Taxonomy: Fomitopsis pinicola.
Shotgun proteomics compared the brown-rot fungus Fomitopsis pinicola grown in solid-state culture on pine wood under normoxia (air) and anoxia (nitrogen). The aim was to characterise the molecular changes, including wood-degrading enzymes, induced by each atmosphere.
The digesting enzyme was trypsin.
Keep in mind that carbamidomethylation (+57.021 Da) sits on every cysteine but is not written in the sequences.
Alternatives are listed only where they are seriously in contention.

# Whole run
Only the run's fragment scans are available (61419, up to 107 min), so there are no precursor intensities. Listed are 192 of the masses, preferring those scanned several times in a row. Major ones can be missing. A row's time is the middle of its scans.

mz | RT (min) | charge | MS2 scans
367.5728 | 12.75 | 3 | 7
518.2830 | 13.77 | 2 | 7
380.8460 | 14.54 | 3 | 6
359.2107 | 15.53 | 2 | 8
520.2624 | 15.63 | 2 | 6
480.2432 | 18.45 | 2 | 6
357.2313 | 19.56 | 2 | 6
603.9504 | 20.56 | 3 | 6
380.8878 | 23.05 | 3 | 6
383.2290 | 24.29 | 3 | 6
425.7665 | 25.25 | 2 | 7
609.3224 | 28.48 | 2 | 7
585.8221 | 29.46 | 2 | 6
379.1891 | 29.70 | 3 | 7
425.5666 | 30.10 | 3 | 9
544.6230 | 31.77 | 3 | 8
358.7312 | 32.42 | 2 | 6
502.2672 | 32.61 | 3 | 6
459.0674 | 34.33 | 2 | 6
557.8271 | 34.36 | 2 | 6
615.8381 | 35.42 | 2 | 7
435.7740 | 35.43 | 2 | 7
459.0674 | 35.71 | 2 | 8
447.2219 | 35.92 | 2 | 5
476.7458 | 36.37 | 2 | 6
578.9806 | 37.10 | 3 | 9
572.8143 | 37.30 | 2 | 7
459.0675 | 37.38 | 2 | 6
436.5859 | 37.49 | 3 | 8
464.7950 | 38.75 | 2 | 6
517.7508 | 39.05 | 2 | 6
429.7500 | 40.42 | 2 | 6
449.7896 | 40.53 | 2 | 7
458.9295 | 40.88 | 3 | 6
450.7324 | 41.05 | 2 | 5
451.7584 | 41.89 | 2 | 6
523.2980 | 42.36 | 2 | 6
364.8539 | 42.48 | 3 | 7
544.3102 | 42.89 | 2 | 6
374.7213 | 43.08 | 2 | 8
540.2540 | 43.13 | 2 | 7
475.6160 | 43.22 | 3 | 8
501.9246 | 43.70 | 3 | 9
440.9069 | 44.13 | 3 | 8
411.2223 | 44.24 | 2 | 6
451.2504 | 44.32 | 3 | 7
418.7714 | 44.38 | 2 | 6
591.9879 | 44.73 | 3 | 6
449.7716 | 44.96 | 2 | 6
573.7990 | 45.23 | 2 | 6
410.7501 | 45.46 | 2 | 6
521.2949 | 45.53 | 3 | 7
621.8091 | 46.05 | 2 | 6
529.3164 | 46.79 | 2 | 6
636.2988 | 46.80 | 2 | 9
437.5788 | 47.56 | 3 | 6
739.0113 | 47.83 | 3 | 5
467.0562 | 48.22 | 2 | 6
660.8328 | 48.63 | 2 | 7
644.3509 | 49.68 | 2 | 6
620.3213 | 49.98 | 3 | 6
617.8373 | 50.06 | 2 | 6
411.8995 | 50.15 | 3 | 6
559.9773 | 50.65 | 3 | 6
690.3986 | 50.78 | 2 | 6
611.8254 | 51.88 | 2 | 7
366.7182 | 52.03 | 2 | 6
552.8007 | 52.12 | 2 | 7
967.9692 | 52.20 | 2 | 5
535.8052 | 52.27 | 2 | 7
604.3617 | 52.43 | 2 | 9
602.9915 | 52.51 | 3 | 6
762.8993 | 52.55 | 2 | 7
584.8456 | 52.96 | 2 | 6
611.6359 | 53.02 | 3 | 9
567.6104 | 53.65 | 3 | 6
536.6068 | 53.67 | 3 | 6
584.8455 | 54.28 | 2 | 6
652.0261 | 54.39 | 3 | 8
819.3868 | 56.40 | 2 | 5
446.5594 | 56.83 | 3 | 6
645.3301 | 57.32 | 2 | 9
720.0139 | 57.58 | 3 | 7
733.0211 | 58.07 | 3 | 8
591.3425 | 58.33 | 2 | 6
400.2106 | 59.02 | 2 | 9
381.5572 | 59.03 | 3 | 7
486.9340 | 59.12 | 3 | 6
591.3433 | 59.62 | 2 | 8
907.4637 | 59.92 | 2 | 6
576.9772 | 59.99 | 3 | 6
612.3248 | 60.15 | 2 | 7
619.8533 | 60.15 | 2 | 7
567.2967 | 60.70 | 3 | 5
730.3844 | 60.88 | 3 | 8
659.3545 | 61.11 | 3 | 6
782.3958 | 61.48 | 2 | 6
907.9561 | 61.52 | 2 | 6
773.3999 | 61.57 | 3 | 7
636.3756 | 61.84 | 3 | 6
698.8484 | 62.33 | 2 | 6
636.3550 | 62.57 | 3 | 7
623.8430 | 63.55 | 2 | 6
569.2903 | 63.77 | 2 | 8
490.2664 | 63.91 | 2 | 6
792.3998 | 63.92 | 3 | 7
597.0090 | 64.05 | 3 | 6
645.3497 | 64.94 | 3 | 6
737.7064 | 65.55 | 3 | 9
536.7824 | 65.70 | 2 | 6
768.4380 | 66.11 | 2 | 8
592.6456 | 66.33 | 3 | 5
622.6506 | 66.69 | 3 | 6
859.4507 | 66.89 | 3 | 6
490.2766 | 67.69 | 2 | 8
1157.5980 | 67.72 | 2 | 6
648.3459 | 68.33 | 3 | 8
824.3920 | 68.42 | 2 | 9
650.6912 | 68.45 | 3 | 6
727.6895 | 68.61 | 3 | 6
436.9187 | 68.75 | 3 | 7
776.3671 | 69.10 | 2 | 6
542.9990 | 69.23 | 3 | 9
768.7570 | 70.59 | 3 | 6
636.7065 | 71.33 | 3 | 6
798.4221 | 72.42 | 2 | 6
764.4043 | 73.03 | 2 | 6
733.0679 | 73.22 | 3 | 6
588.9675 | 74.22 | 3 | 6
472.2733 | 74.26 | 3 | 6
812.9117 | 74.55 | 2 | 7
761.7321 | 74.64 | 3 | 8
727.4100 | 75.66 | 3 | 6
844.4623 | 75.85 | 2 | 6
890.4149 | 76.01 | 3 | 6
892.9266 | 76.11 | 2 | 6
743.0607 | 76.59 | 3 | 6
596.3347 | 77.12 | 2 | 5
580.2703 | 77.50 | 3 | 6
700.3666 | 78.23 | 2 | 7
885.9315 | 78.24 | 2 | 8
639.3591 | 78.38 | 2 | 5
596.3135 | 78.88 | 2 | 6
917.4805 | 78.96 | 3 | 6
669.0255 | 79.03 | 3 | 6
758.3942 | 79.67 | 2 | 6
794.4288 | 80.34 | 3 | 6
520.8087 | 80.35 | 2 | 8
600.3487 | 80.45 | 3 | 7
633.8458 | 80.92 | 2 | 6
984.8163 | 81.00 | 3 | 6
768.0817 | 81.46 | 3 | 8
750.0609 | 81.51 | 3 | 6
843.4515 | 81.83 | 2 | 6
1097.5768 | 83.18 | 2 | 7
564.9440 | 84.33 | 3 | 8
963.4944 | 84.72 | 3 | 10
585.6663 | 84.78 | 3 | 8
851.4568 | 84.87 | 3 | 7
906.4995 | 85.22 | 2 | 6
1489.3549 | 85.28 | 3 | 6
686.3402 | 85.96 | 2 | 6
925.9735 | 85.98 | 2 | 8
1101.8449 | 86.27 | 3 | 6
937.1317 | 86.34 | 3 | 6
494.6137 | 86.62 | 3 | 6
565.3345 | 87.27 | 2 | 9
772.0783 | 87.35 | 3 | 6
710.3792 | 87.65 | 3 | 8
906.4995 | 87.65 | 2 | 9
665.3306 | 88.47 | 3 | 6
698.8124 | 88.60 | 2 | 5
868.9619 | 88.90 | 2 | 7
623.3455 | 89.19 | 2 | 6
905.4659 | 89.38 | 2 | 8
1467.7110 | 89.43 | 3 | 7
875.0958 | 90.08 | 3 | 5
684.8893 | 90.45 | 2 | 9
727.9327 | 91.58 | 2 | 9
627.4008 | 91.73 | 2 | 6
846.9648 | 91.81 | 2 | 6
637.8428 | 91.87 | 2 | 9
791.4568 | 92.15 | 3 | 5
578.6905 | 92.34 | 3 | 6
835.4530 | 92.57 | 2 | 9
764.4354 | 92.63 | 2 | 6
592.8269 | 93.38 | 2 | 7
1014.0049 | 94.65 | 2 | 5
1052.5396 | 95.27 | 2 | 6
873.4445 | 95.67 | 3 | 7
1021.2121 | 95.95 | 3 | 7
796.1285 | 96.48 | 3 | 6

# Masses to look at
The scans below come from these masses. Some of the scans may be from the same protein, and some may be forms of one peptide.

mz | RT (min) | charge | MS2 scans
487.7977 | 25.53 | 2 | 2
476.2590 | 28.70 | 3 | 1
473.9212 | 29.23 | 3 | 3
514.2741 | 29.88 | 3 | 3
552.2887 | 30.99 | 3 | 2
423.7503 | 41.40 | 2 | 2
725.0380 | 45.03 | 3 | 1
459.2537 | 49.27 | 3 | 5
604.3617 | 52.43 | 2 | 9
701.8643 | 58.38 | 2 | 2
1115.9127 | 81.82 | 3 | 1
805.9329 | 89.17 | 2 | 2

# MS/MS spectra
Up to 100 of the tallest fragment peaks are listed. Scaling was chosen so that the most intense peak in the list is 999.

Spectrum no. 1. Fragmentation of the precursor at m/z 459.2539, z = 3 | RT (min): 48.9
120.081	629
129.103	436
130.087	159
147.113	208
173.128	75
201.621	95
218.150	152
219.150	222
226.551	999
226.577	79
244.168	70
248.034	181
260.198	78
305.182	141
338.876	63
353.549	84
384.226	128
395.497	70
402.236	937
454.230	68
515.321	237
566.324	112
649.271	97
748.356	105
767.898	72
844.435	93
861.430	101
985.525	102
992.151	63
ID: VKDFEEILPSAK [near certain, 99%]
Peak identities:
147.11: y1
218.15: y2
305.18: y3
402.24: y4
201.62: y4^2
515.32: y5
748.36: b6
861.43: b7
129.10: y1-18
130.09: y1-17
384.23: y4-18
120.08: F immonium

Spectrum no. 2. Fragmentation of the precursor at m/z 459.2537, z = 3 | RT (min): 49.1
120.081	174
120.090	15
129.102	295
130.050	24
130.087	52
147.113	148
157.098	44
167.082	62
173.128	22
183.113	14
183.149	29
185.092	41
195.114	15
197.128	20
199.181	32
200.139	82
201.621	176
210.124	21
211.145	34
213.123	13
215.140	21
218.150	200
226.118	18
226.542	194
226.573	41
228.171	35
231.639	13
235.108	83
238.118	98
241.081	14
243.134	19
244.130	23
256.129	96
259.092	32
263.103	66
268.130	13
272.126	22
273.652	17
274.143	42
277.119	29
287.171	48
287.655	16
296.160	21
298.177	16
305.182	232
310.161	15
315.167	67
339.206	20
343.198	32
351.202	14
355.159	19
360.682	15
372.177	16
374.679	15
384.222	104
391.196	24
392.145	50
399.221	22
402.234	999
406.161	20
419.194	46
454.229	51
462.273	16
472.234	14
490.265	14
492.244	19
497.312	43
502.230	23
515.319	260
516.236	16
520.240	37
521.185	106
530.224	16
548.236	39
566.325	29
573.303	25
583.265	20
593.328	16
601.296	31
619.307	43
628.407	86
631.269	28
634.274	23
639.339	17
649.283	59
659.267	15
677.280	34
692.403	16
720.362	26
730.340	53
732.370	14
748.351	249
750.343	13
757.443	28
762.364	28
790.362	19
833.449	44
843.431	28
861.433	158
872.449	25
Same precursor as scan 1 and at about the same time. The peaks in common include scan 1's b6, b7, y1, y2, y3, y4, y4^2 and y5.
ID: VKDFEEILPSAK [near certain, 99%]
Peak identities:
147.11: y1
218.15: y2
305.18: y3
402.23: y4
201.62: y4^2
515.32: y5
628.41: y6
757.44: y7
228.17: b2
343.20: b3
490.27: b4
619.31: b5
310.16: b5^2
748.35: b6
374.68: b6^2
861.43: b7
129.10: y1-18
130.09: y1-17
200.14: y2-18
287.17: y3-18
384.22: y4-18
497.31: y5-18
211.15: b2-17
601.30: b5-18
730.34: b6-18
843.43: b7-18
462.27: a4
157.10: internal PS-28
167.08: internal PS-18
185.09: internal PS
215.14: internal EI-28
235.11: internal DF-28
238.12: internal PSA-18
241.08: internal EE-18
243.13: internal EI
244.13: internal KD
256.13: internal PSA
259.09: internal EE
263.10: internal DF
277.12: internal FE
298.18: internal LPS
372.18: internal EEI
391.20: internal KDF
392.15: internal DFE
406.16: internal FEE
520.24: internal KDFE
521.19: internal DFEE
120.08: F immonium

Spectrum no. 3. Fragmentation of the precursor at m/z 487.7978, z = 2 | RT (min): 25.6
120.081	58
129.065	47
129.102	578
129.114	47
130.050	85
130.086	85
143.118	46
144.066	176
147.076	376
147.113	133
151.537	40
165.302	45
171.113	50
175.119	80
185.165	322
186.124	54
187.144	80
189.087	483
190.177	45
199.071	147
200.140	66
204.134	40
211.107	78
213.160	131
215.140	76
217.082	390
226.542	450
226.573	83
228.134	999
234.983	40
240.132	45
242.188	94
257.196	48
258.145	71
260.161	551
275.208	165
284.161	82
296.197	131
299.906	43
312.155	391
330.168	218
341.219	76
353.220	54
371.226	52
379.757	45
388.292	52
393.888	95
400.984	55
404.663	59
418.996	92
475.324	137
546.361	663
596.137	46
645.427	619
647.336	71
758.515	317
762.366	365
ID: DTLVASLKK [near certain, 99%]
Peak identities:
147.11: y1
275.21: y2
388.29: y3
475.32: y4
546.36: y5
645.43: y6
758.52: y7
379.76: y7^2
217.08: b2
330.17: b3
129.10: y1-18
130.09: y1-17
257.20: y2-18
199.07: b2-18
312.16: b3-18
189.09: a2
258.15: internal VAS
371.23: internal LVAS

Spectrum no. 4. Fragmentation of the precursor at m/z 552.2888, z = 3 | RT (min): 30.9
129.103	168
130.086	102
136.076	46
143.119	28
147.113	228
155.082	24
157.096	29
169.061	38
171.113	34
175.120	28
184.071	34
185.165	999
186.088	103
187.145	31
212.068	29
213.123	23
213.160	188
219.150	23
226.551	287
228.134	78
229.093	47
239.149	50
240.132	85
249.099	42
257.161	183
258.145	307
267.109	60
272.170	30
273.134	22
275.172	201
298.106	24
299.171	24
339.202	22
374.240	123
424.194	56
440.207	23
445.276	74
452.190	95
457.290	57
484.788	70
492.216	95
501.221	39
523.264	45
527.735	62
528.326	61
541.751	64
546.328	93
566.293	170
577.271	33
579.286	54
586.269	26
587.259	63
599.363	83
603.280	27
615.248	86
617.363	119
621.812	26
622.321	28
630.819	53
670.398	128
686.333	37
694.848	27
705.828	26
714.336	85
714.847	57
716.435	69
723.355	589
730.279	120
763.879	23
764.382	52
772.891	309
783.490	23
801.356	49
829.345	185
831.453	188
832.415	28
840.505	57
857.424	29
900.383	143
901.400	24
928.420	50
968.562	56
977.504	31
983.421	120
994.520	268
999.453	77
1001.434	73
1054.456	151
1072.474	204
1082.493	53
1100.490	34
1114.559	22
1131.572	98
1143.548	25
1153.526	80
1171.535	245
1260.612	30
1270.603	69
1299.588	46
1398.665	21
ID: NNEESLGAGIAAAGKPR [very likely, 90%]
Peak identities:
175.12: y1
272.17: y2
457.29: y4
528.33: y5
599.36: y6
670.40: y7
783.49: y8
840.51: y9
968.56: y11
484.79: y11^2
229.09: b2
212.07: b2-17

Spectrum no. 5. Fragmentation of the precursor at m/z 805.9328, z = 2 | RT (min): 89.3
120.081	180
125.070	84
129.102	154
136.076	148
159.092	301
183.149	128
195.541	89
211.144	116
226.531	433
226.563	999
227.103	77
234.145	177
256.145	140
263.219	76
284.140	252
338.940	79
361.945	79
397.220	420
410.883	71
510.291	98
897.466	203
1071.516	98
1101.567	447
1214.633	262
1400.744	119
ID: IPWLGFGTGTALYSK [very likely, 90%]
Peak identities:
234.15: y2
510.29: y4
897.47: y9
211.14: b2
397.22: b3
1101.57: b11
129.10: y1-18
183.15: a2
256.15: internal PW-28
284.14: internal PW
120.08: F immonium
136.08: Y immonium
159.09: W immonium

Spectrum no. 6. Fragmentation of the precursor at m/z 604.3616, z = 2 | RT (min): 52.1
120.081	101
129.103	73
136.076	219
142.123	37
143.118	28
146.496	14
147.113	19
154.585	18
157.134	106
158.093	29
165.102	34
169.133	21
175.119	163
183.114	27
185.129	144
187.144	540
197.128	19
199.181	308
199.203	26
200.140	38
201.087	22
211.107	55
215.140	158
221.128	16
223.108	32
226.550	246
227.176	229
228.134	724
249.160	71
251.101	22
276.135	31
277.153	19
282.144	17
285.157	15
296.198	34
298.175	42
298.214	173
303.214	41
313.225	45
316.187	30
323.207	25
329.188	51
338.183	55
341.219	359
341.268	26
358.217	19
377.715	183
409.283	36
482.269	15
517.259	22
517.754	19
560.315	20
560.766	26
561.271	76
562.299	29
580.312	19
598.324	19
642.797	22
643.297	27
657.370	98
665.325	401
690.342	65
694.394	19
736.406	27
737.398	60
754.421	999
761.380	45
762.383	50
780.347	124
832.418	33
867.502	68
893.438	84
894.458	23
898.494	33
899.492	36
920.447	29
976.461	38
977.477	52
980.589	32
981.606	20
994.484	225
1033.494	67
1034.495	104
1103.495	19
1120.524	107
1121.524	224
ID: LNLIPPGQTVR [near certain, 99%]
Peak identities:
175.12: y1
560.32: y5
657.37: y6
329.19: y6^2
754.42: y7
377.72: y7^2
867.50: y8
980.59: y9
228.13: b2
341.22: b3
158.09: y1-17
736.41: y7-18
737.40: y7-17
211.11: b2-17
323.21: b3-18
200.14: a2
313.23: a3
580.31: internal PPGQTV
Looks chimeric with: ILAILYSGGSAAEEEKR, charge 3, m/z 602.99; its peaks: b2 227.18, b3 298.21, y2 303.21, y5 690.34, y6 761.38, y7 832.42, y10 1033.49, y11 1120.52

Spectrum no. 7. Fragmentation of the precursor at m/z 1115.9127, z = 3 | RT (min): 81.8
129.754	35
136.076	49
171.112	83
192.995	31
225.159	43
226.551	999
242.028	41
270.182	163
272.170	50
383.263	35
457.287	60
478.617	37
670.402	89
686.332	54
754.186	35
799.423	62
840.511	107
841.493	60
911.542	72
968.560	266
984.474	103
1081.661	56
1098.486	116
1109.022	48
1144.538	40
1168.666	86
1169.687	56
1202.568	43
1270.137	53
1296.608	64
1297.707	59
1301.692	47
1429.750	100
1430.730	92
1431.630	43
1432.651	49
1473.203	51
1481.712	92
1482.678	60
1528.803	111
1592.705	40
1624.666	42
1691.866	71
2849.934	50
Relative to scan 4, this peptide measures about 1690.87 Da heavier. Shared peaks include that scan's y2, y4, y7, y9 and y11.
ID: [Gln->pyro-Glu]-QAIQTGIIHLDGAQVYNNEESLGAGIAAAGKPR [very likely, 90%]
Peak identities:
272.17: y2
457.29: y4
670.40: y7
840.51: y9
911.54: y10
968.56: y11
1081.66: y12
1168.67: y13
1297.71: y14
1301.69: b13
1429.75: b14
1528.80: b15
1691.87: b16
136.08: Y immonium

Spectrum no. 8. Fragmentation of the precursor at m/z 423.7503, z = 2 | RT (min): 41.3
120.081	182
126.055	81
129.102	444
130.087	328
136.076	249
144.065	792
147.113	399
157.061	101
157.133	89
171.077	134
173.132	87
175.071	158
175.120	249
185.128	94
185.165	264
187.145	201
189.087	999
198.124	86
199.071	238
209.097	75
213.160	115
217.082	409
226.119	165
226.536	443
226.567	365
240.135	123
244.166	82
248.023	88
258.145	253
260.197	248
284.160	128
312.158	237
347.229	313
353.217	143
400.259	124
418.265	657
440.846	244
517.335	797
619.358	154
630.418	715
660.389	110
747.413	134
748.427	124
Against scan 3, the neutral mass is about 128.10 Da lighter. Recurring here: scan 3's b2 and y1. Shifted by that mass: that scan's y3 to 260.20 (y2 here), y4 to 347.23 (y3 here), y5 to 418.27 (y4 here), y6 to 517.34 (y5 here), y7 to 630.42 (y6 here).
ID: DTLVASLK [near certain, 99%]
Peak identities:
147.11: y1
260.20: y2
347.23: y3
418.27: y4
517.34: y5
630.42: y6
217.08: b2
129.10: y1-18
130.09: y1-17
400.26: y4-18
199.07: b2-18
312.16: b3-18
189.09: a2
185.17: internal LV-28
213.16: internal LV
240.14: internal VAS-18
258.15: internal VAS

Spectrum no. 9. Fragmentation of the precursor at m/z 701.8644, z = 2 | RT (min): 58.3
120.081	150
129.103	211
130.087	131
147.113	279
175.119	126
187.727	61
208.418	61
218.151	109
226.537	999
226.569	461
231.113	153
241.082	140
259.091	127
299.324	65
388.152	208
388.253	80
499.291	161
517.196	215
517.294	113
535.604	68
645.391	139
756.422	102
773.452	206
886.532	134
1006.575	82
ID: [Gln->pyro-Glu]-QFEEIQKEGLAK [near certain, 99%]
Peak identities:
147.11: y1
218.15: y2
388.25: y4
517.29: y5
645.39: y6
773.45: y7
886.53: y8
388.15: b3
517.20: b4
129.10: y1-18
130.09: y1-17
499.29: y5-18
756.42: y7-17
231.11: a2
241.08: internal EE-18
259.09: internal EE
120.08: F immonium

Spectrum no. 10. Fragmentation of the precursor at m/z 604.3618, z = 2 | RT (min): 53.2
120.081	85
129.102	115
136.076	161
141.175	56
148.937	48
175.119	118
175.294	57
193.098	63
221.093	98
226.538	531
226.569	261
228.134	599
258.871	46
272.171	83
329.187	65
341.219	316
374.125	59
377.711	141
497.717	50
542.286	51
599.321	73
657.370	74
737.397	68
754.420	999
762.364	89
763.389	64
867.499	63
The same precursor as scan 6. Recurring here: scan 6's b2, b3, y1, y6, y6^2, y7, y7^2 and y8.
ID: LNLIPPGQTVR [near certain, 99%]
Peak identities:
175.12: y1
657.37: y6
329.19: y6^2
754.42: y7
377.71: y7^2
867.50: y8
228.13: b2
341.22: b3
737.40: y7-17

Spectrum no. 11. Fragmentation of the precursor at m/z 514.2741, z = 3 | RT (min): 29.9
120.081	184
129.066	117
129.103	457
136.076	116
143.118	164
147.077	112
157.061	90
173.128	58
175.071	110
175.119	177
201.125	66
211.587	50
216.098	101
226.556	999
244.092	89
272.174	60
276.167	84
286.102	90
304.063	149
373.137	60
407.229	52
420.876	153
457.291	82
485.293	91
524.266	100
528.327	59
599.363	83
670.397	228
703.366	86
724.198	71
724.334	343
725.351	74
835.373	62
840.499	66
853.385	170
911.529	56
Against scan 4, this peptide measures about 114.04 Da lighter. The peaks in common include scan 4's y1, y2, y4, y5, y6, y7 and y9.
ID: NEESLGAGIAAAGKPR [near certain, 99%]
Peak identities:
175.12: y1
272.17: y2
457.29: y4
528.33: y5
599.36: y6
670.40: y7
840.50: y9
911.53: y10
244.09: b2
373.14: b3
216.10: a2

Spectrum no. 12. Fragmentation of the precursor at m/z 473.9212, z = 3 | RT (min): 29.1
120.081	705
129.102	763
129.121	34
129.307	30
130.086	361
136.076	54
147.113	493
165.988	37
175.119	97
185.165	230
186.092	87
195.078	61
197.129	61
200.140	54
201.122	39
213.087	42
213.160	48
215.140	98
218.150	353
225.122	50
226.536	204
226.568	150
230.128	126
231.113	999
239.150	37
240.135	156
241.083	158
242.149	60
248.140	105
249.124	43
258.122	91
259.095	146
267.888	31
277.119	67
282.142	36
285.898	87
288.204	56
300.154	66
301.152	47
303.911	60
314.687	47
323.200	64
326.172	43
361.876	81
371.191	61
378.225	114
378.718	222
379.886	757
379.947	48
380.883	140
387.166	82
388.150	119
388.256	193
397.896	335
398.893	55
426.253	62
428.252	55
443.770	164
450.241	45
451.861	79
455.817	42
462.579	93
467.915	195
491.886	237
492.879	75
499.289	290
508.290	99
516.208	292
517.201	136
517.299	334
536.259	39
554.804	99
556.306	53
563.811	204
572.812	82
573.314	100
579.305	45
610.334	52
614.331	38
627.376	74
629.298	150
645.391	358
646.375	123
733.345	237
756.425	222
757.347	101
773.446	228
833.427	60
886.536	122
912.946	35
Relative to scan 9, this peptide measures about 17.03 Da heavier. Recurring here: scan 9's y1, y2, y4, y5, y6, y7 and y8.
ID: QFEEIQKEGLAK [near certain, 99%]
Peak identities:
147.11: y1
218.15: y2
388.26: y4
517.30: y5
645.39: y6
323.20: y6^2
773.45: y7
886.54: y8
443.77: y8^2
508.29: y9^2
572.81: y10^2
129.10: y1-18
130.09: y1-17
200.14: y2-18
201.12: y2-17
499.29: y5-18
627.38: y6-18
314.69: y6-17^2
756.43: y7-17
378.23: y7-18^2
378.72: y7-17^2
563.81: y10-18^2
258.12: b2-18
387.17: b3-18
388.15: b3-17
516.21: b4-18
629.30: b5-18
757.35: b6-18
536.26: b9-18^2
248.14: a2
467.92: precursor-18^3
242.15: internal IQ
249.12: internal FE-28
277.12: internal FE
300.15: internal EGL
371.19: internal EIQ
428.25: internal KEGL
120.08: F immonium
573.31: y10^2 M+1

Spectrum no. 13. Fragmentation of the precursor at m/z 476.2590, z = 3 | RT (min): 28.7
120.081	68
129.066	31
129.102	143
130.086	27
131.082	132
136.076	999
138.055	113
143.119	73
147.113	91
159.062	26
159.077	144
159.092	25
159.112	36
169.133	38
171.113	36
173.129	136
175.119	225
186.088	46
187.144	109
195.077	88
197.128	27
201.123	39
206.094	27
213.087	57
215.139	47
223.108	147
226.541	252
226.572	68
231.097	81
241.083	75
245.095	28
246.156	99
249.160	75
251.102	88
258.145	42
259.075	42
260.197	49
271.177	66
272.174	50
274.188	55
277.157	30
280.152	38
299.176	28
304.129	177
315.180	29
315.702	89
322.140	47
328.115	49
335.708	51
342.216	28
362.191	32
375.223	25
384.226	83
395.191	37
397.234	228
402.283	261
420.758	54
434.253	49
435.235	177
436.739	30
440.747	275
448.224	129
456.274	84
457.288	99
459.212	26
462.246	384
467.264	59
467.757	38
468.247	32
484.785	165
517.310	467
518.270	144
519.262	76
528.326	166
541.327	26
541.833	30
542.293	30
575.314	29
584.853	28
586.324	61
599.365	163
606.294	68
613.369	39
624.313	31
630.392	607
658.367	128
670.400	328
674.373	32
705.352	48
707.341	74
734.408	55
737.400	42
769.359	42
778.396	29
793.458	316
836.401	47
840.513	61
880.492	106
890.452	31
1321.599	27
Against scan 11, the neutral mass is about 114.05 Da lighter. Recurring here: that scan's y1, y2, y4, y5, y6, y7 and y9.
ID: EESLGAGIAAAGKPR [near certain, 99%]
Peak identities:
175.12: y1
272.17: y2
457.29: y4
528.33: y5
599.37: y6
670.40: y7
335.71: y7^2
840.51: y9
420.76: y9^2
456.27: y10^2
484.79: y11^2
541.33: y12^2
584.85: y13^2
459.21: b4
241.08: b2-18
328.12: b3-18
231.10: a2
541.83: y12^2 M+1

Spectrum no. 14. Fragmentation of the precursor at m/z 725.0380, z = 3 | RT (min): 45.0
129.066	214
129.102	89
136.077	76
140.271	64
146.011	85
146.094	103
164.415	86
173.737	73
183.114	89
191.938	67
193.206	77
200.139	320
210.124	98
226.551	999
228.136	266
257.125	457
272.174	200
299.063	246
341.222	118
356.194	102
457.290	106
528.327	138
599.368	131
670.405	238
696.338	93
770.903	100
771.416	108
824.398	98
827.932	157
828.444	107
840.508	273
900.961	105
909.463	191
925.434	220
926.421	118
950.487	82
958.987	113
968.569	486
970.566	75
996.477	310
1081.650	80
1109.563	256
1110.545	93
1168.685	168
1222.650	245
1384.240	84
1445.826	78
Against scan 4, this peptide measures about 518.25 Da heavier. Recurring here: scan 4's y2, y4, y5, y6, y7, y9 and y11.
ID: GAQVYNNEESLGAGIAAAGKPR [near certain, 99%]
Peak identities:
272.17: y2
457.29: y4
528.33: y5
599.37: y6
670.41: y7
840.51: y9
968.57: y11
1081.65: y12
1168.69: y13
770.90: y16^2
827.93: y17^2
909.46: y18^2
129.07: b2
257.13: b3
356.19: b4
950.49: y19-17^2
200.14: internal QV-28
228.14: internal QV
136.08: Y immonium

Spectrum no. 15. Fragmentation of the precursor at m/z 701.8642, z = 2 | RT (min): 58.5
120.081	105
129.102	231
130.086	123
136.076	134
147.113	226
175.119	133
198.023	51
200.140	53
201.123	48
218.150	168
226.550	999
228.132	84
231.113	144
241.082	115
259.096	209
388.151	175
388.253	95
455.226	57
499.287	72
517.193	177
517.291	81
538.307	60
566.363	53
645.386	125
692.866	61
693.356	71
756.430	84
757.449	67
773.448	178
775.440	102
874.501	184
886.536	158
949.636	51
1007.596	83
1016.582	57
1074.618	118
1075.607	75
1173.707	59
Same precursor as scan 9 and at about the same time. The peaks in common include that scan's b4, y1, y2, y4, y5, y6, y7 and y8.
ID: [Gln->pyro-Glu]-QFEEIQKEGLAK [near certain, 99%]
Peak identities:
147.11: y1
218.15: y2
388.25: y4
517.29: y5
645.39: y6
773.45: y7
886.54: y8
388.15: b3
517.19: b4
129.10: y1-18
130.09: y1-17
200.14: y2-18
201.12: y2-17
499.29: y5-18
756.43: y7-17
231.11: a2
692.87: precursor-18^2
693.36: precursor-17^2
120.08: F immonium

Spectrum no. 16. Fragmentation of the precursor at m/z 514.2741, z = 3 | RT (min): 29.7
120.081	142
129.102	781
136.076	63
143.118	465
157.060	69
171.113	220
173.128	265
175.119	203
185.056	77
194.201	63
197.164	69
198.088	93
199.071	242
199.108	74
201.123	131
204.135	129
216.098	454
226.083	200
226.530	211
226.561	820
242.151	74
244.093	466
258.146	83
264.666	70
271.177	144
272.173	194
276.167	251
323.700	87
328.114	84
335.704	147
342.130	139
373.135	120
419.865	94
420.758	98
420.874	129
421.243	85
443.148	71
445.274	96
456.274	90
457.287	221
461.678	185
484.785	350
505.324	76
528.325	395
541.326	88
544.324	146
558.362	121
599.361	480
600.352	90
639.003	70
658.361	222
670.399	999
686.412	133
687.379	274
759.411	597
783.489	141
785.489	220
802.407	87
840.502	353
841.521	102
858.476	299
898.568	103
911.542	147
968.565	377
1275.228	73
The same precursor as scan 11 and at about the same time. The peaks in common include that scan's y1, y2, y4, y5, y6, y7, y9 and y10.
ID: NEESLGAGIAAAGKPR [near certain, 99%]
Peak identities:
175.12: y1
272.17: y2
457.29: y4
528.33: y5
264.67: y5^2
599.36: y6
670.40: y7
335.70: y7^2
783.49: y8
840.50: y9
420.76: y9^2
911.54: y10
456.27: y10^2
968.57: y11
484.79: y11^2
541.33: y12^2
244.09: b2
373.14: b3
226.08: b2-18
216.10: a2
143.12: internal LG-28
171.11: internal LG
173.13: internal SL-28
201.12: internal SL
242.15: internal LGA
258.15: internal SLG

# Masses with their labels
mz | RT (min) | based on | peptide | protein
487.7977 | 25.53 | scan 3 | DTLVASLKK | NADP-dependent oxidoreductase domain-containing protein (S8DZX5)
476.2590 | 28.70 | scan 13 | EESLGAGIAAAGKPR | NADP-dependent oxidoreductase domain-containing protein (S8DZX5)
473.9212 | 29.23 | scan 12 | QFEEIQKEGLAK | NADP-dependent oxidoreductase domain-containing protein (S8DZX5)
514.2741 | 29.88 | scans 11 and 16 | NEESLGAGIAAAGKPR | NADP-dependent oxidoreductase domain-containing protein (S8DZX5)
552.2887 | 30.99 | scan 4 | NNEESLGAGIAAAGKPR | NADP-dependent oxidoreductase domain-containing protein (S8DZX5)
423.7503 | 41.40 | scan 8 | DTLVASLK | NADP-dependent oxidoreductase domain-containing protein (S8DZX5)
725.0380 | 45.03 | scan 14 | GAQVYNNEESLGAGIAAAGKPR | NADP-dependent oxidoreductase domain-containing protein (S8DZX5)
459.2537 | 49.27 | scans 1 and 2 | VKDFEEILPSAK | NADP-dependent oxidoreductase domain-containing protein (S8DZX5)
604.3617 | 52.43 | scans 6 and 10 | LNLIPPGQTVR | NADP-dependent oxidoreductase domain-containing protein (S8DZX5)
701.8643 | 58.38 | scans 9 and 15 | [Gln->pyro-Glu]-QFEEIQKEGLAK | NADP-dependent oxidoreductase domain-containing protein (S8DZX5)
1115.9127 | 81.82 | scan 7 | [Gln->pyro-Glu]-QAIQTGIIHLDGAQVYNNEESLGAGIAAAGKPR | NADP-dependent oxidoreductase domain-containing protein (S8DZX5)
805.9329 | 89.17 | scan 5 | IPWLGFGTGTALYSK | NADP-dependent oxidoreductase domain-containing protein (S8DZX5)

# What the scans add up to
- Scans 1, 2, 3, 4, 5, 6, 7, 8, 9, 10, 11, 12, 13, 14, 15 and 16: 11 peptides of NADP-dependent oxidoreductase domain-containing protein (FOMPIDRAFT_1024563, S8DZX5, Fomitopsis schrenkii). These scans cover residues 14-28, 36-68, 77-96, 123-134 and 143-154 of its 287 residues.